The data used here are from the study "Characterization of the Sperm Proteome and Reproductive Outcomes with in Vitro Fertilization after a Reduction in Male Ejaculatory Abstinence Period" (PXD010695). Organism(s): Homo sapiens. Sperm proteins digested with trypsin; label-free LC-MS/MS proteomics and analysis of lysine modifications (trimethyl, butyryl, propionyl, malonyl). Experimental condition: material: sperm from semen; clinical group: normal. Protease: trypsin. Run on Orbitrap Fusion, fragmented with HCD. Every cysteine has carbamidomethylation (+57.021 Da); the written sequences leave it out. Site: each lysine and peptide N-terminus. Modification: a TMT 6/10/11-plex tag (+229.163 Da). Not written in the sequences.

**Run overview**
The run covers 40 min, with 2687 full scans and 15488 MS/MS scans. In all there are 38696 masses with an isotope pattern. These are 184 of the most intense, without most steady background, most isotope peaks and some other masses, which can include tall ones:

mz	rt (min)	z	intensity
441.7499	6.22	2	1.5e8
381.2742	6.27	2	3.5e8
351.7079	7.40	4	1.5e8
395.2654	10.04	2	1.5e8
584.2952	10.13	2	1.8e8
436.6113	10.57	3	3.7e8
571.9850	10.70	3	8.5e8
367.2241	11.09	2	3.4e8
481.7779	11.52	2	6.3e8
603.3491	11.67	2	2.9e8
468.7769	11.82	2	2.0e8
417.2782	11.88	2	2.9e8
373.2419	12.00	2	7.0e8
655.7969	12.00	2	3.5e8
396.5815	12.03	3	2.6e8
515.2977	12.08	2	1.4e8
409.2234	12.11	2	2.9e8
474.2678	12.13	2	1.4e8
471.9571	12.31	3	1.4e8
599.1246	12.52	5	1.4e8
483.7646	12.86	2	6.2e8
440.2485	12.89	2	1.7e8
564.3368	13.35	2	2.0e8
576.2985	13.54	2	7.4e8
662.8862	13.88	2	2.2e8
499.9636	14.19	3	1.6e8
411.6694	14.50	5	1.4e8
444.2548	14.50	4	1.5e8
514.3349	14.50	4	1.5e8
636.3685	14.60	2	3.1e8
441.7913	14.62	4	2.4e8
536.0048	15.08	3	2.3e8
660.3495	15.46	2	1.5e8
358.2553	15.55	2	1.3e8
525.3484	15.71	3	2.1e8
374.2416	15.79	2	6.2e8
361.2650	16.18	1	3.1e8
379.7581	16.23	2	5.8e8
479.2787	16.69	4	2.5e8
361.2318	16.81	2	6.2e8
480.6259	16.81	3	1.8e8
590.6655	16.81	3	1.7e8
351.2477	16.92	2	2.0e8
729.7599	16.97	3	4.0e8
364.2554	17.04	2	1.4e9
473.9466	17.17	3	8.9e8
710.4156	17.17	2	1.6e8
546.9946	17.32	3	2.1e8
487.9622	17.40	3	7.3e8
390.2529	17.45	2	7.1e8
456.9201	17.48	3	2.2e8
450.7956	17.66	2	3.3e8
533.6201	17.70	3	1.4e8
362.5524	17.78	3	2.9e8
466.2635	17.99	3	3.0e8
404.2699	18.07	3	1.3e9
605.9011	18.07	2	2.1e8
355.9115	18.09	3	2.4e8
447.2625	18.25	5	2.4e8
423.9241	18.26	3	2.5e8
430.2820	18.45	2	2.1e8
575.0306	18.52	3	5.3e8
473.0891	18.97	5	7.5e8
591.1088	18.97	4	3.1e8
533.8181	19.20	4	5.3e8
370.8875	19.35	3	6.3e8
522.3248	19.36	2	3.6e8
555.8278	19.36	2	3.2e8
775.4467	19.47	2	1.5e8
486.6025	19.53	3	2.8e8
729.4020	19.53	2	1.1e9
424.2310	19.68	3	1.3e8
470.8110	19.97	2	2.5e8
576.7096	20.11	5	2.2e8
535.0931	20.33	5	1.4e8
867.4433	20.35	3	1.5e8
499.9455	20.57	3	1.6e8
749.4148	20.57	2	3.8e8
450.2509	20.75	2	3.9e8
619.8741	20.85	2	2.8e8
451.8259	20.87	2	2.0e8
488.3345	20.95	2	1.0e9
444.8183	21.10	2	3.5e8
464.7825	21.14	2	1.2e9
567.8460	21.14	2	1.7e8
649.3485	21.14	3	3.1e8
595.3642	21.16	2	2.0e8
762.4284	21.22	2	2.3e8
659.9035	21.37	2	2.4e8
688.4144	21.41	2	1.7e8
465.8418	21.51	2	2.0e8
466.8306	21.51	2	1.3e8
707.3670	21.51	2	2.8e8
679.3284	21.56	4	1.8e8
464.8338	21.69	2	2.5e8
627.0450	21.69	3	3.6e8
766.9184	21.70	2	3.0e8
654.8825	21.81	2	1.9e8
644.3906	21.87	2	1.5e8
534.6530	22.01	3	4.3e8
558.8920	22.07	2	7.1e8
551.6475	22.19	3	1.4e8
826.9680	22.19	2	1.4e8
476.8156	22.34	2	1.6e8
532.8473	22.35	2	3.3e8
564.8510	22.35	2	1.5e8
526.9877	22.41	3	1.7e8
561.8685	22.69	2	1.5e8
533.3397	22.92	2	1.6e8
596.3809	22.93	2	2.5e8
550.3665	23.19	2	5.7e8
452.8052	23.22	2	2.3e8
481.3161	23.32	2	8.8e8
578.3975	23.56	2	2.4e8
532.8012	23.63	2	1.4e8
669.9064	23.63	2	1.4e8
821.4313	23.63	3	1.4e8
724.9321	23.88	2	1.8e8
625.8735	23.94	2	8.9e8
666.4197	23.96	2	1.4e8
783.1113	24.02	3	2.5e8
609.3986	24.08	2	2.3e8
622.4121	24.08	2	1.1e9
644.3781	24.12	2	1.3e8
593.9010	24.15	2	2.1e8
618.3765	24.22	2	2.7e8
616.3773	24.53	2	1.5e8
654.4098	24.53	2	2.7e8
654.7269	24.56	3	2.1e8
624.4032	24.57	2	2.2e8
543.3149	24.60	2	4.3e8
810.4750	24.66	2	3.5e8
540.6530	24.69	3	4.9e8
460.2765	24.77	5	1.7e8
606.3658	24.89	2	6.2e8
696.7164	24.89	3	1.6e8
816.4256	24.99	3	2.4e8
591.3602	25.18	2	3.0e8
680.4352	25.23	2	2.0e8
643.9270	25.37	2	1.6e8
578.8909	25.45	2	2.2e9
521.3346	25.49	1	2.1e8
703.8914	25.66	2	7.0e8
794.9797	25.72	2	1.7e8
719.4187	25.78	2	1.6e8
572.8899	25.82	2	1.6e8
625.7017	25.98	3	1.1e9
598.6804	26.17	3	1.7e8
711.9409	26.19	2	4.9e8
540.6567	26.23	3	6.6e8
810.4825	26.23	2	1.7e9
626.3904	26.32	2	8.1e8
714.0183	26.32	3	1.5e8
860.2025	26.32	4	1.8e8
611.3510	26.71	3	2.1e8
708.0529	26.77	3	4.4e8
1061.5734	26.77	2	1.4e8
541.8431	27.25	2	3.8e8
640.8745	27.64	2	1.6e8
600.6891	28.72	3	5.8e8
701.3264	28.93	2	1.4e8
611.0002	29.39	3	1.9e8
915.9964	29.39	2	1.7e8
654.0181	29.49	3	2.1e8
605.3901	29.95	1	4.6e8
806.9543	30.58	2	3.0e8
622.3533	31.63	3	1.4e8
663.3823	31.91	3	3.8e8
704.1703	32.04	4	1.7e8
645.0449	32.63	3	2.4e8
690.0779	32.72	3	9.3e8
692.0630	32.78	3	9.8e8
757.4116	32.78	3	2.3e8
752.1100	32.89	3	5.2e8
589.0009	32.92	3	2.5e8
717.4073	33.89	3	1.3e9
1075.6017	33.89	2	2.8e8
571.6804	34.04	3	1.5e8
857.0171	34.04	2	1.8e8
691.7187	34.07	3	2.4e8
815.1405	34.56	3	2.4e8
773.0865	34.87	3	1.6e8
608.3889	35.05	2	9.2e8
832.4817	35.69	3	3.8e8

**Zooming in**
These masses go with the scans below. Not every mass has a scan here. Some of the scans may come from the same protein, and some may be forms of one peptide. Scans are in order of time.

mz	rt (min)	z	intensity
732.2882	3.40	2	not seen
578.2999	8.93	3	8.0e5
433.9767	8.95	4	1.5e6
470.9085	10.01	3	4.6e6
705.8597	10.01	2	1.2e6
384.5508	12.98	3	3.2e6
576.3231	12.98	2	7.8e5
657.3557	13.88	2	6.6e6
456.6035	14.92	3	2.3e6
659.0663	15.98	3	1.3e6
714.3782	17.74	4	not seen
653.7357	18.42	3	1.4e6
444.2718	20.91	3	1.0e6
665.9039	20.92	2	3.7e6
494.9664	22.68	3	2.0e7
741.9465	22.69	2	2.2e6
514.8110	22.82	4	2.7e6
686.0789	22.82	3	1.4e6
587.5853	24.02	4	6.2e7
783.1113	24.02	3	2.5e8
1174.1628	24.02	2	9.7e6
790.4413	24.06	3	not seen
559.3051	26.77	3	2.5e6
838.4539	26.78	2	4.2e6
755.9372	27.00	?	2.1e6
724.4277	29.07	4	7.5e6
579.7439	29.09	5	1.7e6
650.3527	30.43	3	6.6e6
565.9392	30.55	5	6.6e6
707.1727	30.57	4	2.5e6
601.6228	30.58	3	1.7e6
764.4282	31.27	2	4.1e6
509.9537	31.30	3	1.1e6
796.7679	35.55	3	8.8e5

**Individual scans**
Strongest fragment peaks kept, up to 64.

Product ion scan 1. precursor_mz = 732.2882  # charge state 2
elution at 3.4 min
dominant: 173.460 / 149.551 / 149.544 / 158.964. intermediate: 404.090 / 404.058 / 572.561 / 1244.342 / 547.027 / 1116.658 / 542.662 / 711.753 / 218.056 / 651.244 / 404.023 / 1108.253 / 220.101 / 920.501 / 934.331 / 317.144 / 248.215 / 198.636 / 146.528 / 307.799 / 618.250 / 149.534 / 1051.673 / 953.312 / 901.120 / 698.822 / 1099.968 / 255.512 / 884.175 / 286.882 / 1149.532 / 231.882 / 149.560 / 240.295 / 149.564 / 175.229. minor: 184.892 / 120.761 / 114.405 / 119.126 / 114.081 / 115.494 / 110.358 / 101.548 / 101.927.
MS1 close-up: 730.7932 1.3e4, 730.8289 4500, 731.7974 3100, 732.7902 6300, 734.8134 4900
Possible identities: no confident match

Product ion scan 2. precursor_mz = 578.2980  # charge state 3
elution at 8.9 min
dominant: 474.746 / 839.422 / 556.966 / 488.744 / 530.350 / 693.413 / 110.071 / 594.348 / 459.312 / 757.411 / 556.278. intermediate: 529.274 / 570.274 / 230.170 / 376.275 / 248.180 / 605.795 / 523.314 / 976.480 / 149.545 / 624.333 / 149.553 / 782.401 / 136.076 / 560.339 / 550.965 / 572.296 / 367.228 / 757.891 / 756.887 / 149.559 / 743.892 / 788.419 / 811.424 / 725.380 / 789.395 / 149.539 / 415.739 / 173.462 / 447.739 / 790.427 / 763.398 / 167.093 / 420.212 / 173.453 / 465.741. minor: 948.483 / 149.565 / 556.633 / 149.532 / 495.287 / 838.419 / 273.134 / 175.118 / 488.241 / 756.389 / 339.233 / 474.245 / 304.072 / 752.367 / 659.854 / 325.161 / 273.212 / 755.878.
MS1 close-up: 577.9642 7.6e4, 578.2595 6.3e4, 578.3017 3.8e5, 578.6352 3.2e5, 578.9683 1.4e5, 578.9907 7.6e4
Possible identities:
* HQETGGHYAM[Oxidation]K, probability 0.99
Labelled peaks: 839.422 b6, 556.966 parent-CH4SO³⁺, 488.744 b7²⁺, 530.350 y3-CH4SO, 693.413 y4-CH4SO, 110.071 imm. H, 594.348 y3, 459.312 y2-CH4SO, 757.411 y4, 570.274 b8²⁺, 230.170 cleaved tag, 376.275 y1, 605.795 b9²⁺, 523.314 y2, 976.480 b7, 624.333 b3, 782.401 b5, 136.076 imm. Y, 572.296 parent-H2O³⁺, 367.228 b1, 811.424 a6, 725.380 b4, 415.739 y5-CH4SO²⁺, 447.739 y5²⁺, 420.212 b6²⁺, 948.483 a7, 495.287 b2, 339.233 a1

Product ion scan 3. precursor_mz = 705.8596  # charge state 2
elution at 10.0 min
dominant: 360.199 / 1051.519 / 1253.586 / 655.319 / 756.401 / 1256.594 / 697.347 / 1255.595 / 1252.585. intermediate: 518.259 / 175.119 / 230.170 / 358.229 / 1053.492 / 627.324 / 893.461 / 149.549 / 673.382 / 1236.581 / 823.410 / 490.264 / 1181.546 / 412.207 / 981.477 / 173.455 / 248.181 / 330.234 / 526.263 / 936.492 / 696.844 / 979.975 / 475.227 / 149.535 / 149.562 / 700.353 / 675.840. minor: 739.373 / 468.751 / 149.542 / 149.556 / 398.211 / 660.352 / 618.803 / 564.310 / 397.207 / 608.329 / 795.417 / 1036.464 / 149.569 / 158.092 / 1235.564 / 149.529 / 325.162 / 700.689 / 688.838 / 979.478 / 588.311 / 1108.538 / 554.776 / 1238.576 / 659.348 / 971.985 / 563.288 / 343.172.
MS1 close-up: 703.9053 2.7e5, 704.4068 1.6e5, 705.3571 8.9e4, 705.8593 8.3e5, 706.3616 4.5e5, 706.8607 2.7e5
Possible identities:
* QCHPALDGQR, probability 0.99
Labelled peaks: 360.199 y3, 1051.519 b7, 655.319 b3, 756.401 y7, 697.347 parent-NH3²⁺, 518.259 b2, 175.119 y1, 230.170 cleaved tag, 358.229 b1, 1053.492 y9, 627.324 a3, 893.461 y8, 823.410 b5, 490.264 a2, 412.207 b5²⁺, 330.234 a1, 526.263 b7²⁺, 936.492 b6, 475.227 y4, 739.373 y7-NH3, 468.751 b6²⁺, 618.803 b9²⁺, 397.207 int. PALD, 795.417 a5, 1036.464 y9-NH3, 158.092 y1-NH3, 588.311 y5, 1108.538 b8, 554.776 b8²⁺, 659.348 y6, 343.172 y3-NH3

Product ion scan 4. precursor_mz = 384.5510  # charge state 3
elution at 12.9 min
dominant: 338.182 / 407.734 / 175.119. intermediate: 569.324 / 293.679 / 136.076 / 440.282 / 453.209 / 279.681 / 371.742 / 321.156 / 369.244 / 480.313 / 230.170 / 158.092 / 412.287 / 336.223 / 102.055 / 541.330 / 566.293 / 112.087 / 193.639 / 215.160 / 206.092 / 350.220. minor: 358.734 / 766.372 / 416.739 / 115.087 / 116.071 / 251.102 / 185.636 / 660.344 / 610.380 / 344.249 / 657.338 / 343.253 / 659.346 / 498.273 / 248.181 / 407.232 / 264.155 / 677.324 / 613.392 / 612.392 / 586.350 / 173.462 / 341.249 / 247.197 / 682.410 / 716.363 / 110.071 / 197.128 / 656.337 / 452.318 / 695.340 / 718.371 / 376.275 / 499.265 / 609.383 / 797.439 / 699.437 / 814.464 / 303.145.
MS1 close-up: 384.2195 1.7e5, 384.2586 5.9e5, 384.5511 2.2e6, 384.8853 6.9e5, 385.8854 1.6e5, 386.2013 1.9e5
Possible identities:
* RAELDYR, probability 0.99
Labelled peaks: 338.182 y2, 407.734 b5²⁺, 175.119 y1, 569.324 b3-NH3, 293.679 b3²⁺, 136.076 imm. Y, 440.282 b2-NH3, 453.209 y3, 321.156 y2-NH3, 230.170 cleaved tag, 158.092 y1-NH3, 102.055 imm. E, 566.293 y4, 112.087 imm. R-NH3, 193.639 b1²⁺, 350.220 b4²⁺, 766.372 y6, 677.324 y5-H2O, 586.350 b3, 682.410 b4-NH3, 695.340 y5, 797.439 b5-NH3, 699.437 b4, 814.464 b5

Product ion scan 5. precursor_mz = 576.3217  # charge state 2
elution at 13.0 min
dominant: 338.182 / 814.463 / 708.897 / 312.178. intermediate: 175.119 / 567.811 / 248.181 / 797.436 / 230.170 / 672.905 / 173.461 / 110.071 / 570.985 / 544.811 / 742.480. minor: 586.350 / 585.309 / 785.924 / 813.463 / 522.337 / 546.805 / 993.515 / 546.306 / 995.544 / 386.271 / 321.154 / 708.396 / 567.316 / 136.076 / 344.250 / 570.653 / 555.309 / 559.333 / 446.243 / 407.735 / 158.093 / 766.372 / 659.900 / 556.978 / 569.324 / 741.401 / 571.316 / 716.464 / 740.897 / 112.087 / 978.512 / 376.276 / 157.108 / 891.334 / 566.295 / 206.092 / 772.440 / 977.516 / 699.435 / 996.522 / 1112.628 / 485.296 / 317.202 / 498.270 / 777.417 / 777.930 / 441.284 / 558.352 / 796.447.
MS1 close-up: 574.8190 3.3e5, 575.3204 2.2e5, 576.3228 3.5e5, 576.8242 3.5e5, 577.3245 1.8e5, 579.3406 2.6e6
The same neutral mass as scan 4, at another charge and at about the same time. Shared peaks include scan 4's b3, b4, b5, b5²⁺, y1, y2, y4 and y6.
Possible identities:
* RAELDYR, probability 0.90
Labelled peaks: 338.182 y2, 814.463 b5, 175.119 y1, 567.811 parent-NH3²⁺, 797.436 b5-NH3, 230.170 cleaved tag, 586.350 b3, 386.271 b1, 321.154 y2-NH3, 567.316 parent-H2O²⁺, 136.076 imm. Y, 407.735 b5²⁺, 158.093 y1-NH3, 766.372 y6, 569.324 b3-NH3, 112.087 imm. R-NH3, 978.512 b6+i, 157.108 y1-H2O, 566.295 y4, 977.516 b6, 699.435 b4, 558.352 a3, 796.447 b5-H2O

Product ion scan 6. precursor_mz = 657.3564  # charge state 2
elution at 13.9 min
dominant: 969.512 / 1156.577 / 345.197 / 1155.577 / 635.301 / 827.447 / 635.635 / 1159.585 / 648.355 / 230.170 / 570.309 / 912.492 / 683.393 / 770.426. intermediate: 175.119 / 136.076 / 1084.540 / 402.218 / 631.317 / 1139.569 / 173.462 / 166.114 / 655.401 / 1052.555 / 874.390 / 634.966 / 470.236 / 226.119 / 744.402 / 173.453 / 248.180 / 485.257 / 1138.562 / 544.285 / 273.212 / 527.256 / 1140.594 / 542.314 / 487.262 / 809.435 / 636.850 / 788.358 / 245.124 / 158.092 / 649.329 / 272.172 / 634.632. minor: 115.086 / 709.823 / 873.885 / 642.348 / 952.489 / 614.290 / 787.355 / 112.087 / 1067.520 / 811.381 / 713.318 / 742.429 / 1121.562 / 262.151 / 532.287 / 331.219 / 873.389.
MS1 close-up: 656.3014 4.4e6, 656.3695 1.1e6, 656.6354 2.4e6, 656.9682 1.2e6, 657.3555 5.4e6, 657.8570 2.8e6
Possible identities:
* DGPALSGPQSR, probability 0.99
Labelled peaks: 969.512 y10, 345.197 b1, 827.447 b7, 648.355 parent-H2O²⁺, 230.170 cleaved tag, 570.309 b4, 912.492 y9, 683.393 b5, 770.426 b6, 175.119 y1, 402.218 b2, 631.317 y6, 655.401 a5, 1052.555 b9, 470.236 y4-NH3, 226.119 int. PQ, 744.402 y7, 485.257 y10²⁺, 544.285 y5, 527.256 y5-NH3, 542.314 a4, 487.262 y4, 809.435 b7-H2O, 245.124 y2-NH3, 158.092 y1-NH3, 952.489 y10-NH3, 614.290 y6-NH3, 112.087 imm. R-NH3, 742.429 a6, 262.151 y2

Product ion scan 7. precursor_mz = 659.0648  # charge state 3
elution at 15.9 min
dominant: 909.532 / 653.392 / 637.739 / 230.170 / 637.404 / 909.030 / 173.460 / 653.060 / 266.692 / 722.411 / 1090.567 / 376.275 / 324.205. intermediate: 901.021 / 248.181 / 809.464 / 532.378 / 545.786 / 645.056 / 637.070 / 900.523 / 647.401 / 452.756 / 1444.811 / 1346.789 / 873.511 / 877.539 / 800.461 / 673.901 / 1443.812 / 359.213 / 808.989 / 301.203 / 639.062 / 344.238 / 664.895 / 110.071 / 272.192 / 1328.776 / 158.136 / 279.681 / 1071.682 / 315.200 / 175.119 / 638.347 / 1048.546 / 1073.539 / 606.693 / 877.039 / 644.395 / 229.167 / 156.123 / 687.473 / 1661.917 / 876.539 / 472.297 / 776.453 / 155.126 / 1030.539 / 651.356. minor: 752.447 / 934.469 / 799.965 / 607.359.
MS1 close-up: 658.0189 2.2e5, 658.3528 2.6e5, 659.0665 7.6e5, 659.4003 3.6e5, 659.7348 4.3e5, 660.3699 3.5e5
Possible identities:
* EILKEQEN[Deamidated]RK, probability 0.99
Labelled peaks: 653.392 parent-NH3³⁺, 230.170 cleaved tag, 653.060 parent-H2O³⁺, 266.692 y2²⁺, 722.411 b8²⁺, 376.275 y1, 324.205 y3²⁺, 532.378 y2, 647.401 y3, 452.756 y5²⁺, 1444.811 b8+i, 800.461 b9²⁺, 1443.812 b8, 359.213 b1, 808.989 y9²⁺, 664.895 b7²⁺, 1328.776 b7, 1071.682 b5, 472.297 b2, 776.453 y4, 752.447 y8²⁺

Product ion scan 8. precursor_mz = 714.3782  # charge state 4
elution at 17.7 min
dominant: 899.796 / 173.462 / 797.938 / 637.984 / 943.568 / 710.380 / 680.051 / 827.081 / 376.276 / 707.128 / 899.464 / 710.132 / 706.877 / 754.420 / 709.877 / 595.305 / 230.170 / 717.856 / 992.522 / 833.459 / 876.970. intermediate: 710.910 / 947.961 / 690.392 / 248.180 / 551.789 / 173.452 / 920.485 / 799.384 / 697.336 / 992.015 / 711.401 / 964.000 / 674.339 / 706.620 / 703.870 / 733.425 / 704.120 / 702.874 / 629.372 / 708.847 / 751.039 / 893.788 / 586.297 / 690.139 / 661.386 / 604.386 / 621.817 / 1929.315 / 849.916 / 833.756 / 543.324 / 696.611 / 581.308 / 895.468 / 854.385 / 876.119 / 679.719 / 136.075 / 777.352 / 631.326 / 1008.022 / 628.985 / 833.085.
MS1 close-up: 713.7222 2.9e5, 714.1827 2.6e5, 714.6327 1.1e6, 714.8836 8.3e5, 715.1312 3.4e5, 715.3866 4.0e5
Possible identities:
* RPPSSSSSSSASSYTGRPIELDK, probability 0.99
Labelled peaks: 797.938 y12²⁺, 637.984 b17³⁺, 943.568 y6, 710.380 parent-H2O⁴⁺+2i, 827.081 b22³⁺, 376.276 y1, 710.132 parent-H2O⁴⁺+i, 754.420 y11²⁺, 709.877 parent-H2O⁴⁺, 595.305 b10²⁺, 230.170 cleaved tag, 717.856 b13²⁺, 833.459 y13²⁺, 876.970 y14²⁺, 710.910 y10²⁺, 947.961 b17-NH3²⁺, 551.789 b9²⁺, 920.485 y15²⁺, 799.384 b14²⁺, 964.000 y16²⁺, 674.339 b12²⁺, 733.425 y4, 629.372 y9²⁺, 708.847 b13-H2O²⁺, 751.039 b20³⁺, 586.297 b10-H2O²⁺, 604.386 y3, 621.817 b11-H2O²⁺, 849.916 b15²⁺, 136.075 imm. Y

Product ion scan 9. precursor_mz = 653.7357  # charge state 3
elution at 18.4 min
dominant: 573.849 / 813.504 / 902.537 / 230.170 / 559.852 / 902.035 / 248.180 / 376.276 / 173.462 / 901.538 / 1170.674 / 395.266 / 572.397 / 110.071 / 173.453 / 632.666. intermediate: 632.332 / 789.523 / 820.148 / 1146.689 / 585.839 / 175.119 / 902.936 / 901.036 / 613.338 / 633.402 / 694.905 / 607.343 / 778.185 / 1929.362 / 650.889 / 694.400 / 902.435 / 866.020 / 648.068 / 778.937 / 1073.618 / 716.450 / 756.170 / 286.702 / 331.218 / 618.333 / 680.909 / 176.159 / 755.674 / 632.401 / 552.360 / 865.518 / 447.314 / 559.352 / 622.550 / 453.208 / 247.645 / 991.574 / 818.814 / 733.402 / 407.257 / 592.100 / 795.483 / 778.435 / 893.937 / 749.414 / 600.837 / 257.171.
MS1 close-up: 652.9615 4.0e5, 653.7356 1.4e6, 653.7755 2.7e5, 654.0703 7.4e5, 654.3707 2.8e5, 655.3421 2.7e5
Possible identities:
* TTKPPYPGSPVK, probability 0.99
Labelled peaks: 573.849 b6²⁺, 813.504 y6, 230.170 cleaved tag, 376.276 y1, 1170.674 y9, 395.266 b3²⁺, 572.397 y3, 789.523 b3, 1146.689 b6, 585.839 y9²⁺, 694.905 b9²⁺+i, 650.889 b8²⁺, 694.400 b9²⁺, 1073.618 y8, 716.450 y5, 286.702 y3²⁺, 331.218 b1, 407.257 y6²⁺

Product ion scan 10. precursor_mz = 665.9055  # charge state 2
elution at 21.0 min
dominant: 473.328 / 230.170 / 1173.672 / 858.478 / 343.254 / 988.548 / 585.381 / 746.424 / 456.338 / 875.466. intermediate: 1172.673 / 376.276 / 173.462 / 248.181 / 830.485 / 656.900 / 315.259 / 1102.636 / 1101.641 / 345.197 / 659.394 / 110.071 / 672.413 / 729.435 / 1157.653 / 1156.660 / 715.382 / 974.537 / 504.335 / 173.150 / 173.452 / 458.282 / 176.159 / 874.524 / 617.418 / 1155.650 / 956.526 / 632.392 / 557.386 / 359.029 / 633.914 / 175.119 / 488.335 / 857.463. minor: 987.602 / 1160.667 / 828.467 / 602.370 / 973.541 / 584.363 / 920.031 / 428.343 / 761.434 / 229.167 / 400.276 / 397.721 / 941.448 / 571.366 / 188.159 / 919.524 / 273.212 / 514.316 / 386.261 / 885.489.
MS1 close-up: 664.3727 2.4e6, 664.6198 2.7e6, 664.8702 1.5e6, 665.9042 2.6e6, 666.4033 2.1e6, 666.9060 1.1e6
Possible identities:
* LLESGEPK, probability 0.99
Labelled peaks: 473.328 y2, 230.170 cleaved tag, 858.478 b6, 343.254 b1, 988.548 y7, 585.381 b3, 746.424 y5, 456.338 b2, 875.466 y6, 376.276 y1, 830.485 a6, 656.900 parent-H2O²⁺, 315.259 a1, 659.394 y4, 672.413 b4, 729.435 b5, 557.386 a3, 857.463 y6-H2O, 602.370 y3, 584.363 y3-H2O, 428.343 a2

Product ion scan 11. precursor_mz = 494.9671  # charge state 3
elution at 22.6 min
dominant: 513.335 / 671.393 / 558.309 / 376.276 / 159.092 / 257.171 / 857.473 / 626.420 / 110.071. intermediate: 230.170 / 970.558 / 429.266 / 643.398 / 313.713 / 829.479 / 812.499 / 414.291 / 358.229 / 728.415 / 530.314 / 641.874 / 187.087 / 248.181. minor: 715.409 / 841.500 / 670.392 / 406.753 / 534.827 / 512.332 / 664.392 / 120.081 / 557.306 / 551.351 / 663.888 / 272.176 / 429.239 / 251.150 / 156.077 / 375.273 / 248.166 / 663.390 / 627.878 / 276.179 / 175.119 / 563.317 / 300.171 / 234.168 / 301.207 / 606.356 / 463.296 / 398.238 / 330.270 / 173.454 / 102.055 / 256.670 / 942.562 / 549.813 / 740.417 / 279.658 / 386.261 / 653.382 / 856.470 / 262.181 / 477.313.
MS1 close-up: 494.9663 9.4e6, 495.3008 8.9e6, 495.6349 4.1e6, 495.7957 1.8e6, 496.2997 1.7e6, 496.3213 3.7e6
Possible identities:
* QAEIWLHK, probability 0.99
Labelled peaks: 513.335 y2, 671.393 b4, 558.309 b3, 376.276 y1, 159.092 imm. W, 257.171 y2²⁺, 857.473 b5, 626.420 y3, 110.071 imm. H, 230.170 cleaved tag, 970.558 b6, 429.266 b2, 643.398 a4, 313.713 y3²⁺, 829.479 a5, 812.499 y4, 358.229 b1, 530.314 a3, 406.753 y4²⁺, 272.176 int. IW-CO, 251.150 int. LH, 300.171 int. IW, 463.296 y5²⁺, 398.238 y4-NH3²⁺, 102.055 imm. E, 942.562 a6, 653.382 b4-H2O

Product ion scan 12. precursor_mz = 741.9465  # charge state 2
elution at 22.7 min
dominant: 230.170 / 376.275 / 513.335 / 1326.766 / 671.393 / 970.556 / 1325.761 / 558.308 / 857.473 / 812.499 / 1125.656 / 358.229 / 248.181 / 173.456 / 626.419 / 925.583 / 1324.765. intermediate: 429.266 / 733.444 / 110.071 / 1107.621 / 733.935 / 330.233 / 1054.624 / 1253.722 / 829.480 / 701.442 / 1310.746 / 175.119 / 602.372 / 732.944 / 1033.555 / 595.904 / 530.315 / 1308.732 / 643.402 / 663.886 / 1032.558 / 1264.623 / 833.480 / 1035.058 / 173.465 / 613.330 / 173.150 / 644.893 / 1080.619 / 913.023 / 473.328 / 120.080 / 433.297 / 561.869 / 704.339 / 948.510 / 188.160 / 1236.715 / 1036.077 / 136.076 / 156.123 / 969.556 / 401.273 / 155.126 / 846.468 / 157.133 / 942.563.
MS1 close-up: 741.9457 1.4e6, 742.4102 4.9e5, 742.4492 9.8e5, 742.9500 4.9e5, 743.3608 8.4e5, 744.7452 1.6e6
Same neutral mass as scan 11, in a different charge state and at about the same time. Shared peaks include scan 11's b3, b4, b5, b6, y1, y2, y3 and y4.
Possible identities:
* QAEIWLHK, probability 0.99
Labelled peaks: 230.170 cleaved tag, 376.275 y1, 513.335 y2, 671.393 b4, 970.556 b6, 558.308 b3, 857.473 b5, 812.499 y4, 1125.656 y7, 358.229 b1, 626.419 y3, 925.583 y5, 429.266 b2, 733.444 parent-H2O²⁺+i, 110.071 imm. H, 1107.621 b7, 330.233 a1, 1054.624 y6, 829.480 a5, 732.944 parent-H2O²⁺, 530.315 a3, 643.402 a4, 401.273 a2, 942.563 a6

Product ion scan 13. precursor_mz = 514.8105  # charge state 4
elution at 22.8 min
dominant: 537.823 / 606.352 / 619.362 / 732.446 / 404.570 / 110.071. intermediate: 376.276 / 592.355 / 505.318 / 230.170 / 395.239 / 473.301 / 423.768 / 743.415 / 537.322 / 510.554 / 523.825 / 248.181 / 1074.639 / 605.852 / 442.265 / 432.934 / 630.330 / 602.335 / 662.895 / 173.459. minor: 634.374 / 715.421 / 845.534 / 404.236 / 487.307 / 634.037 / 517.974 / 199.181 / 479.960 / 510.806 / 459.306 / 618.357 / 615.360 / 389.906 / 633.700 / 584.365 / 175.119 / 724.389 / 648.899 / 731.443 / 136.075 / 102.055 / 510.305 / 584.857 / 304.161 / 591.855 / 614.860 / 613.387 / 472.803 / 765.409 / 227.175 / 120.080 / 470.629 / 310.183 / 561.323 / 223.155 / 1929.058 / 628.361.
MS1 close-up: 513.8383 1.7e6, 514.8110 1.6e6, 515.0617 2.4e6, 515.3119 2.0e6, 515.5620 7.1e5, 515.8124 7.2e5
Possible identities:
* MKQVEHILNEK, probability 0.99
Labelled peaks: 537.823 b5²⁺, 606.352 b6²⁺, 619.362 y3, 732.446 y4, 404.570 b6³⁺, 110.071 imm. H, 376.276 y1, 505.318 y2, 230.170 cleaved tag, 473.301 b4²⁺, 423.768 b3²⁺, 510.554 parent-NH3⁴⁺, 1074.639 b5, 605.852 y8²⁺, 442.265 b7³⁺, 602.335 y3-NH3, 662.895 b7²⁺, 715.421 y4-NH3, 845.534 y5, 404.236 y8³⁺, 487.307 y2-H2O, 517.974 b9³⁺, 199.181 int. IL-CO, 479.960 b8³⁺, 510.806 parent-NH3⁴⁺+i, 102.055 imm. E, 510.305 parent-H2O⁴⁺, 227.175 int. IL, 310.183 y3²⁺

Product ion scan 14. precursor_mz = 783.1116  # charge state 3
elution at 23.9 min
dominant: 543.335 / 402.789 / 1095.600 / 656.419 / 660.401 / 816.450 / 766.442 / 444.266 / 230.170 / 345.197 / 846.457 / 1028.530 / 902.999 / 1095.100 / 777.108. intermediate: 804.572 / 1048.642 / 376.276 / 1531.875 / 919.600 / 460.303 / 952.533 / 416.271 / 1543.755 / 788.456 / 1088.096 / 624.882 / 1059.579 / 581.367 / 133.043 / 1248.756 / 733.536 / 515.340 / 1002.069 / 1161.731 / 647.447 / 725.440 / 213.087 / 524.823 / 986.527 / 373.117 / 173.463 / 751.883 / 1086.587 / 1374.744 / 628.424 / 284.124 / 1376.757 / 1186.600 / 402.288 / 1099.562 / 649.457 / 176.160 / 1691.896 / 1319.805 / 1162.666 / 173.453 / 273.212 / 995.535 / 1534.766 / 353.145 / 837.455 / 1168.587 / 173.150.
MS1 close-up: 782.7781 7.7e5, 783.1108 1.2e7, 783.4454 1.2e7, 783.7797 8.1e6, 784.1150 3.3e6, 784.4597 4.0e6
Possible identities:
* DVVICPDASLEDAKK, probability 0.99
Labelled peaks: 543.335 b3, 402.789 y3²⁺, 656.419 b4, 660.401 y8²⁺, 816.450 b5, 766.442 y10²⁺, 444.266 b2, 230.170 cleaved tag, 345.197 b1, 846.457 y11²⁺, 1028.530 b7, 902.999 y12²⁺, 777.108 parent-H2O³⁺, 804.572 y3, 1048.642 y5, 376.276 y1, 1531.875 y10, 919.600 y4, 460.303 y4²⁺, 952.533 y13²⁺, 416.271 a2, 1543.755 b12, 788.456 a5, 624.882 y7²⁺, 581.367 y6²⁺, 133.043 imm. C(cam), 1248.756 y7, 733.536 y2, 515.340 a3, 1002.069 y14²⁺, 1161.731 y6, 213.087 int. PD, 524.823 y5²⁺, 986.527 b14²⁺, 373.117 int. CPD, 628.424 a4, 284.124 int. PDA, 1186.600 b9, 1099.562 b8, 1691.896 y11, 1319.805 y8, 837.455 y11-H2O²⁺, 1168.587 b9-H2O

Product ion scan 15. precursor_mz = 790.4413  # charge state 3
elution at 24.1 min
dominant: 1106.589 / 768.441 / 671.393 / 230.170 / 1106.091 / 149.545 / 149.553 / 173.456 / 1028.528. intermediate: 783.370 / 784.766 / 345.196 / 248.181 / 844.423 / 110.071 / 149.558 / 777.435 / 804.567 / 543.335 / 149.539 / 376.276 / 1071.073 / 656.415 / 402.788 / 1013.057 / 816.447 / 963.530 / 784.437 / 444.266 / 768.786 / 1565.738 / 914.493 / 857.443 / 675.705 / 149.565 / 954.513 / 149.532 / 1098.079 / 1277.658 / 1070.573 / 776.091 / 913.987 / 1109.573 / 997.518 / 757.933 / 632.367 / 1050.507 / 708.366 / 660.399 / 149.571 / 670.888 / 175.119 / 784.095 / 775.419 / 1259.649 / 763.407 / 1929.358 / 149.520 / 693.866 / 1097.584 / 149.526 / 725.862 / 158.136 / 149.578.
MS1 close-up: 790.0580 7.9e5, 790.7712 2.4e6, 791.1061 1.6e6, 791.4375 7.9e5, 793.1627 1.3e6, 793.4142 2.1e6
Against scan 14, this peptide measures about 21.99 Da heavier. The peaks in common include scan 14's b2, b3, b4, b5, y1, y3, y3²⁺ and y8²⁺. Shifted by that mass, divided by the ion's charge: that scan's b7 to 1050.507, b12 to 1565.738, b14²⁺ to 997.518, y10²⁺ to 777.435, y11²⁺ to 857.443.
Possible identities:
* DVVICPDASLEDAKK with a sodium ion in place of a proton (+21.982 Da) (unlocalised), probability 0.90
Labelled peaks: 230.170 cleaved tag, 784.766 parent-NH3³⁺, 345.196 b1, 777.435 y10²⁺, 804.567 y3, 543.335 b3, 376.276 y1, 656.415 b4, 402.788 y3²⁺, 1013.057 y14²⁺, 816.447 b5, 963.530 y13²⁺, 784.437 parent-H2O³⁺, 444.266 b2, 1565.738 b12, 914.493 y12²⁺+i, 857.443 y11²⁺, 675.705 y14³⁺, 954.513 y13-H2O²⁺, 913.987 y12²⁺, 997.518 b14²⁺, 1050.507 b7, 660.399 y8²⁺

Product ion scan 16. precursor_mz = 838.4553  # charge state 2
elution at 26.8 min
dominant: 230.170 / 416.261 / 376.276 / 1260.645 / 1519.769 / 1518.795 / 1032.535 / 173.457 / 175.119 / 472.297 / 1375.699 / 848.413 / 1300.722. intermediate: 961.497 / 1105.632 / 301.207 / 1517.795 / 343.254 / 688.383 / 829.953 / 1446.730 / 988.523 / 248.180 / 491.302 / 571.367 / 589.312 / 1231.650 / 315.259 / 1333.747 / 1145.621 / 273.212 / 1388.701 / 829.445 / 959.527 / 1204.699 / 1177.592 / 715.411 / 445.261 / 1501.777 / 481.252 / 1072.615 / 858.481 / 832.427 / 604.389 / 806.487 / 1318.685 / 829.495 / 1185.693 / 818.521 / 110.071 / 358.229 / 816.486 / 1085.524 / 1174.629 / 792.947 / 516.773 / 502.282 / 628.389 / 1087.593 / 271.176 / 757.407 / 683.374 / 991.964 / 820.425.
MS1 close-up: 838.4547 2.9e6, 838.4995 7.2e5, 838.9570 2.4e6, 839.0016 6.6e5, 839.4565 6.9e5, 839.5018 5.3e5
Possible identities:
* AGSGSVCLALDQLR, probability 0.99
Labelled peaks: 230.170 cleaved tag, 416.261 y3, 1260.645 b11, 1032.535 b9, 175.119 y1, 1375.699 y13, 848.413 b7, 961.497 b8, 301.207 b1, 688.383 b6, 829.953 parent-H2O²⁺+i, 988.523 y8, 589.312 b5, 1231.650 y11, 1145.621 b10, 273.212 a1, 1388.701 b12, 829.445 parent-H2O²⁺, 715.411 y6, 445.261 b3, 1501.777 b13, 1318.685 y12, 358.229 b2, 1174.629 y10, 502.282 b4, 1087.593 y9, 271.176 y2-NH3

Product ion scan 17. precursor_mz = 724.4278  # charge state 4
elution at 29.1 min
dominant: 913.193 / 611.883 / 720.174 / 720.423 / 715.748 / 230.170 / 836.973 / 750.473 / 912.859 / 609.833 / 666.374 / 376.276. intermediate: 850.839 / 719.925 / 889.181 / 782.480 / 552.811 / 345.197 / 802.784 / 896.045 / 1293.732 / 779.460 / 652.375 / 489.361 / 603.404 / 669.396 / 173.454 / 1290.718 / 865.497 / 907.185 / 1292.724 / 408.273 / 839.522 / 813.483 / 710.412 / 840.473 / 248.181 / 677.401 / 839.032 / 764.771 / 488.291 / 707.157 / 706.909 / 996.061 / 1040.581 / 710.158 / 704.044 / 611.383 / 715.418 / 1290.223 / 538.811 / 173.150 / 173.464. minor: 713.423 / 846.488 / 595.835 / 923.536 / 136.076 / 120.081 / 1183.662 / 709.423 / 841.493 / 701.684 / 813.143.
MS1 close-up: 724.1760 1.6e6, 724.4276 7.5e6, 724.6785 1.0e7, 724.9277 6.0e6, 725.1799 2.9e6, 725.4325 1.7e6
Possible identities:
* DLKCENLLLDKDFNIK, probability 0.99
Labelled peaks: 611.883 y6²⁺, 720.174 parent-NH3⁴⁺, 720.423 parent-NH3⁴⁺+i, 715.748 b12³⁺, 230.170 cleaved tag, 836.973 b10²⁺, 750.473 y4, 609.833 b6²⁺, 666.374 b7²⁺, 376.276 y1, 850.839 y15³⁺, 719.925 parent-H2O⁴⁺, 782.480 y9²⁺, 552.811 b5²⁺, 345.197 b1, 802.784 b14³⁺, 896.045 y11²⁺, 779.460 b9²⁺, 489.361 y2, 603.404 y3, 669.396 y7²⁺, 865.497 y5, 408.273 b3²⁺, 813.483 y14³⁺+i, 840.473 b15³⁺, 677.401 b11³⁺, 764.771 b13³⁺, 488.291 b4²⁺, 1040.581 y13²⁺, 120.081 imm. F, 813.143 y14³⁺

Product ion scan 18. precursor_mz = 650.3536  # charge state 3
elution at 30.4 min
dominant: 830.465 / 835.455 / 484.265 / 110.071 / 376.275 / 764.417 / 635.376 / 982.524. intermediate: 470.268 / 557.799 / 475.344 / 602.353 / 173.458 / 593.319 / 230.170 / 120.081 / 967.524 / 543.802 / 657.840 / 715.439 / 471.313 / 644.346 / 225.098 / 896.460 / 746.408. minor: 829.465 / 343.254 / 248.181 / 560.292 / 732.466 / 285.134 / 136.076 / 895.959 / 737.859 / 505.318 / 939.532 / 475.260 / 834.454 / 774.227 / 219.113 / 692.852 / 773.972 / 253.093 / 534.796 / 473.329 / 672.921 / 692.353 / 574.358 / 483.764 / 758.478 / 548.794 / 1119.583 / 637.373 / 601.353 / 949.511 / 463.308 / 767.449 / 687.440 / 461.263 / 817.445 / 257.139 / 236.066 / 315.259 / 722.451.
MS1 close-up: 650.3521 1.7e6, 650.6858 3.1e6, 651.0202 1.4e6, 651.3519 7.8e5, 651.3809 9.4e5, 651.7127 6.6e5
Possible identities:
* LQMLDHFAECVK, probability 0.99
Labelled peaks: 830.465 b5, 835.455 y5, 484.265 b6²⁺, 110.071 imm. H, 376.275 y1, 764.417 y4, 635.376 y3, 982.524 y6, 557.799 b7²⁺, 475.344 y2, 602.353 b3, 593.319 b8²⁺, 230.170 cleaved tag, 120.081 imm. F, 967.524 b6, 657.840 b9²⁺, 715.439 b4, 471.313 b2, 644.346 parent-H2O³⁺, 225.098 int. DH-CO, 746.408 y4-H2O, 343.254 b1, 560.292 y7²⁺, 285.134 int. HF, 737.859 b10²⁺, 939.532 a6, 475.260 b6-H2O²⁺, 219.113 int. FA, 253.093 int. DH, 574.358 a3, 548.794 b7-H2O²⁺, 1119.583 y7, 949.511 b6-H2O, 687.440 a4, 817.445 y5-H2O, 257.139 int. HF-CO, 315.259 a1

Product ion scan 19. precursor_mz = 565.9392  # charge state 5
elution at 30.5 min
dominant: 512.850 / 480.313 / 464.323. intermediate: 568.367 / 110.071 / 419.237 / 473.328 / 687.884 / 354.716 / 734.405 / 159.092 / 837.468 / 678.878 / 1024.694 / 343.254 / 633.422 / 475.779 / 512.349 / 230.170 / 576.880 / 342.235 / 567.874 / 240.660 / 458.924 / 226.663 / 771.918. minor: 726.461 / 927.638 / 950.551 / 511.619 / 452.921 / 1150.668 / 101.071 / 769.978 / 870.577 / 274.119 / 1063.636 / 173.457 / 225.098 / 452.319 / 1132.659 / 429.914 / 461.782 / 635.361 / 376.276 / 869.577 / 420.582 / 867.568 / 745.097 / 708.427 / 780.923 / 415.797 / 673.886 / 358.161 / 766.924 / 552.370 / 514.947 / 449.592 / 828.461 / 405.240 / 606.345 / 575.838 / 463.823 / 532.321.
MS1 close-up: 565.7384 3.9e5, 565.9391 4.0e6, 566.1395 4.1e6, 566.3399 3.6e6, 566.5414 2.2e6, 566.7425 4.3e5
Possible identities:
* LHIDEILSHSWLQPPKPK, probability 0.99
Labelled peaks: 512.850 y5²⁺, 480.313 b2, 464.323 y4²⁺, 568.367 y6-NH3²⁺, 110.071 imm. H, 419.237 b5²⁺, 473.328 y2, 687.884 b10²⁺, 354.716 b4²⁺, 159.092 imm. W, 837.468 b5, 678.878 b10-H2O²⁺, 1024.694 y5, 343.254 b1, 633.422 y7²⁺, 475.779 b6²⁺, 230.170 cleaved tag, 576.880 y6²⁺, 342.235 y5³⁺, 240.660 b2²⁺, 458.924 b10³⁺, 771.918 b11-H2O²⁺, 726.461 y8²⁺, 927.638 y4, 950.551 b6, 1150.668 b8, 101.071 imm. Q, 769.978 y9²⁺, 274.119 int. SW, 1063.636 b7, 225.098 int. SH, 452.319 a2, 1132.659 b8-H2O, 429.914 b9³⁺, 635.361 b9-H2O²⁺, 376.276 y1, 745.097 y15³⁺, 708.427 b4, 780.923 b11²⁺, 415.797 y3²⁺, 358.161 int. IDE, 552.370 int. PPK, 828.461 b12-H2O²⁺, 575.838 b8²⁺, 532.321 b7²⁺

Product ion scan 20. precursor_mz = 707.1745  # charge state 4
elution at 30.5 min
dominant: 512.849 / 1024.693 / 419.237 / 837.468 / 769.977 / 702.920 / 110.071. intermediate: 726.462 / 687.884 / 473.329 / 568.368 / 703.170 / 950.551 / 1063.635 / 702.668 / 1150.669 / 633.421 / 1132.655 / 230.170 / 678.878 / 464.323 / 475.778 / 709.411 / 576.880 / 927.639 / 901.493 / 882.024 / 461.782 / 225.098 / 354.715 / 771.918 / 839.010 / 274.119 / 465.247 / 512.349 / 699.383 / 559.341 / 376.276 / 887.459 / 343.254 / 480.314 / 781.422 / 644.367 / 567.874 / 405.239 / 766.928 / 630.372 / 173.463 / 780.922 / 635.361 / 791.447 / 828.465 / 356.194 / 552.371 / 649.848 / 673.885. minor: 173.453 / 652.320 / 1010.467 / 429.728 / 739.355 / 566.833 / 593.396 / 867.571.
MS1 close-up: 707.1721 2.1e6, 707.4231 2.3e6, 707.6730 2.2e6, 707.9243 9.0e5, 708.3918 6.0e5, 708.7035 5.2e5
Same neutral mass as scan 19, in a different charge state and at about the same time. Shared peaks include that scan's y4, y4²⁺, y5, y5²⁺, y6²⁺, y7²⁺, y8²⁺ and y9²⁺.
Possible identities:
* LHIDEILSHSWLQPPKPK, probability 0.99
Labelled peaks: 512.849 y5²⁺, 1024.693 y5, 419.237 b5²⁺, 837.468 b5, 769.977 y9²⁺, 702.920 parent-NH3⁴⁺, 110.071 imm. H, 726.462 y8²⁺, 687.884 b10²⁺, 473.329 y2, 568.368 y6-NH3²⁺, 703.170 parent-NH3⁴⁺+i, 950.551 b6, 1063.635 b7, 702.668 parent-H2O⁴⁺, 1150.669 b8, 633.421 y7²⁺, 1132.655 b8-H2O, 230.170 cleaved tag, 678.878 b10-H2O²⁺, 464.323 y4²⁺, 475.778 b6²⁺, 576.880 y6²⁺, 927.639 y4, 901.493 b13²⁺, 882.024 y11²⁺, 225.098 int. SH, 354.715 b4²⁺, 771.918 b11-H2O²⁺, 274.119 int. SW, 559.341 y10³⁺, 376.276 y1, 343.254 b1, 480.314 b2, 781.422 b11²⁺+i, 644.367 b9²⁺, 780.922 b11²⁺, 635.361 b9-H2O²⁺, 552.371 int. PPK, 566.833 b8-H2O²⁺, 593.396 b3

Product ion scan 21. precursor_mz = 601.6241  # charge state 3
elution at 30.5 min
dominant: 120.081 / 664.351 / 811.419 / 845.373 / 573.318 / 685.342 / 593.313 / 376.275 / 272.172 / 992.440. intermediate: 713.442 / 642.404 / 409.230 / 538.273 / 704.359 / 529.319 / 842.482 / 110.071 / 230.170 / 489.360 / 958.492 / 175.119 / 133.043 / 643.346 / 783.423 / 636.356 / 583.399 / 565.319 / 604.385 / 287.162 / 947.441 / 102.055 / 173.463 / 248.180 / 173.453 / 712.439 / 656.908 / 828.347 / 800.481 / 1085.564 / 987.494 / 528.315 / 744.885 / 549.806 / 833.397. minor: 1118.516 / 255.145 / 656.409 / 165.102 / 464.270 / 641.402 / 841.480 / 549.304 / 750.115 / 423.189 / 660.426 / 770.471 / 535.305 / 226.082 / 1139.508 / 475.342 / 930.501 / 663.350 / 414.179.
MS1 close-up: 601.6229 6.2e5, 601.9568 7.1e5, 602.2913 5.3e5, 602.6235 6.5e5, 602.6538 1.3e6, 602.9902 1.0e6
Possible identities:
* FSEAFFCFEHPR, probability 0.99
Labelled peaks: 120.081 imm. F, 664.351 b4, 811.419 b5, 845.373 y6, 685.342 y5, 593.313 b3, 272.172 y2, 992.440 y7, 409.230 y3, 538.273 y4, 110.071 imm. H, 230.170 cleaved tag, 958.492 b6, 175.119 y1, 133.043 imm. C(cam), 783.423 a5, 636.356 a4, 565.319 a3, 102.055 imm. E, 828.347 y6-NH3, 1118.516 b7, 255.145 y2-NH3, 464.270 b2, 423.189 y6²⁺, 1139.508 y8, 414.179 int. FEH

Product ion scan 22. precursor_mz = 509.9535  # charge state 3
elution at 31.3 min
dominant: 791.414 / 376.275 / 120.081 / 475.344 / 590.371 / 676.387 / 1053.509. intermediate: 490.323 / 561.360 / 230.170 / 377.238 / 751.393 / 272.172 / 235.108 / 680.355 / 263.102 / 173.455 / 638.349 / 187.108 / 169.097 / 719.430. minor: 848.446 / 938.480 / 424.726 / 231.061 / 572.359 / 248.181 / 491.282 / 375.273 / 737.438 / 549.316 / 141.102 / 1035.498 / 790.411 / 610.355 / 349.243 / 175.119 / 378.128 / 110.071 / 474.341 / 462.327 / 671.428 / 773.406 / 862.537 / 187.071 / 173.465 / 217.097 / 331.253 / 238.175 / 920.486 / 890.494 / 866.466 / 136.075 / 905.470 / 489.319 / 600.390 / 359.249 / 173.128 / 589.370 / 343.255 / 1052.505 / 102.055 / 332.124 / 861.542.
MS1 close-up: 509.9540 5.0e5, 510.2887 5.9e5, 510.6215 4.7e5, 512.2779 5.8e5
Possible identities:
* FLADDFDVK, probability 0.99
Labelled peaks: 791.414 b5, 376.275 y1, 120.081 imm. F, 475.344 y2, 590.371 y3, 676.387 b4, 1053.509 b7, 490.323 b2, 561.360 b3, 230.170 cleaved tag, 377.238 b1, 235.108 int. DF-CO, 263.102 int. DF, 719.430 y4-H2O, 938.480 b6, 231.061 int. DD, 572.359 y3-H2O, 737.438 y4, 1035.498 b7-H2O, 349.243 a1, 378.128 int. DDF, 462.327 a2, 773.406 b5-H2O, 187.071 int. AD, 238.175 y2²⁺, 359.249 y1-NH3

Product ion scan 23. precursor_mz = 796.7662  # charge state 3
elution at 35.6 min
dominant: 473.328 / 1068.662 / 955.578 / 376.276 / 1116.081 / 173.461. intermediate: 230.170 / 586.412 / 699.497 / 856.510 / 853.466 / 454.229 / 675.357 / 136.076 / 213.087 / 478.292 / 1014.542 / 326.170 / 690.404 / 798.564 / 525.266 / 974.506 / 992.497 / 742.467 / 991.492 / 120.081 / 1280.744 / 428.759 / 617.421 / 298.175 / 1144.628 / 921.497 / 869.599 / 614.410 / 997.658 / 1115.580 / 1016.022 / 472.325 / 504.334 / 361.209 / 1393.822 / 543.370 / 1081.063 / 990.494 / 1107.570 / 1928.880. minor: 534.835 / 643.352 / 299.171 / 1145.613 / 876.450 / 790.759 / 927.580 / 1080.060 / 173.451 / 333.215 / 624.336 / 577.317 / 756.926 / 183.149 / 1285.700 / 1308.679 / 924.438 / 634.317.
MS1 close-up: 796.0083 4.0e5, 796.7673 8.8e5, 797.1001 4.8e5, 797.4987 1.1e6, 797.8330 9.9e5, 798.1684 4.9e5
Possible identities: no peptide assigned

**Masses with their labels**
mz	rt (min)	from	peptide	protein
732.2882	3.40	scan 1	unlabelled	-
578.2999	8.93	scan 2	HQETGGHYAM[Oxidation]K	PRKACG
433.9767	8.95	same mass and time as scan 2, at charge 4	HQETGGHYAM[Oxidation]K	PRKACG
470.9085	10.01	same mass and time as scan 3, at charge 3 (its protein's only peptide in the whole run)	QCHPALDGQR	IGFBP4 (rests on one peptide)
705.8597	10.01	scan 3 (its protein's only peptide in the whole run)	QCHPALDGQR	IGFBP4 (rests on one peptide)
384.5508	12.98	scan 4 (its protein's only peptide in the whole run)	RAELDYR	TBCE (rests on one peptide)
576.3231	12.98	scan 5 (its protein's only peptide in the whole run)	RAELDYR	TBCE (rests on one peptide)
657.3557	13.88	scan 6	DGPALSGPQSR	TYMP
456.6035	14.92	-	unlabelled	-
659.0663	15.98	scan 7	EILKEQEN[Deamidated]RK	PARK7
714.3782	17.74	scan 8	RPPSSSSSSSASSYTGRPIELDK	PRKD2
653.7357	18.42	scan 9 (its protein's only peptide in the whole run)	TTKPPYPGSPVK	MAP7D2 (rests on one peptide)
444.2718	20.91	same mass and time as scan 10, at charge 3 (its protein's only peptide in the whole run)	LLESGEPK	EFR3A (rests on one peptide)
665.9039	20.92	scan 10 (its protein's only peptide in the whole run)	LLESGEPK	EFR3A (rests on one peptide)
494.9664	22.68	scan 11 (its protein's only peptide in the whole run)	QAEIWLHK	TSFM (rests on one peptide)
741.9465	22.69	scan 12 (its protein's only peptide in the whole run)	QAEIWLHK	TSFM (rests on one peptide)
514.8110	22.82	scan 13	MKQVEHILNEK	PRKACG
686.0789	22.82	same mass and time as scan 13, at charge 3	MKQVEHILNEK	PRKACG
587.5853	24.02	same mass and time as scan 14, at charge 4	DVVICPDASLEDAKK	PARK7
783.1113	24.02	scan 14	DVVICPDASLEDAKK	PARK7
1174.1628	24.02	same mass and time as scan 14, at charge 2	DVVICPDASLEDAKK	PARK7
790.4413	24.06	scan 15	DVVICPDASLEDAKK and a sodium ion in place of a proton (+21.982 Da), position not fixed by the fragments	PARK7
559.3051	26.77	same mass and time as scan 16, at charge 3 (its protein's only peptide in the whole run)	AGSGSVCLALDQLR	SPATA24 (rests on one peptide)
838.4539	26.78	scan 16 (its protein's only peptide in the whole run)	AGSGSVCLALDQLR	SPATA24 (rests on one peptide)
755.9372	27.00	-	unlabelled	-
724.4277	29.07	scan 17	DLKCENLLLDKDFNIK	TSSK2
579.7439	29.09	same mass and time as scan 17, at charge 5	DLKCENLLLDKDFNIK	TSSK2
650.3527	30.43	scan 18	LQMLDHFAECVK	HEATR5B
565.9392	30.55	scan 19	LHIDEILSHSWLQPPKPK	TSSK2
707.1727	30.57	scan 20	LHIDEILSHSWLQPPKPK	TSSK2
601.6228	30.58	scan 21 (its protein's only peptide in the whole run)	FSEAFFCFEHPR	FAM135A (rests on one peptide)
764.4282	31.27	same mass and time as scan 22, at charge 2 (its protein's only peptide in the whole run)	FLADDFDVK	COG7 (rests on one peptide)
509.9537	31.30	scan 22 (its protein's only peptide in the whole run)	FLADDFDVK	COG7 (rests on one peptide)
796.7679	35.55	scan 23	unlabelled	-

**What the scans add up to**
- Scans 2 and 13: 2 peptides of cAMP-dependent protein kinase catalytic subunit gamma (PRKACG, P22612). These scans cover residues 63-73 and 83-93 of its 351 residues.
- Scans 7, 14 and 15: 2 peptides of Parkinson disease protein 7 (PARK7, Q99497). These scans cover residues 49-63 and 90-99 of its 189 residues.
- Scans 17, 19 and 20: 2 peptides of Testis-specific serine/threonine-protein kinase 2 (TSSK2, Q96PF2). These scans cover residues 136-151 and 261-278 of its 358 residues.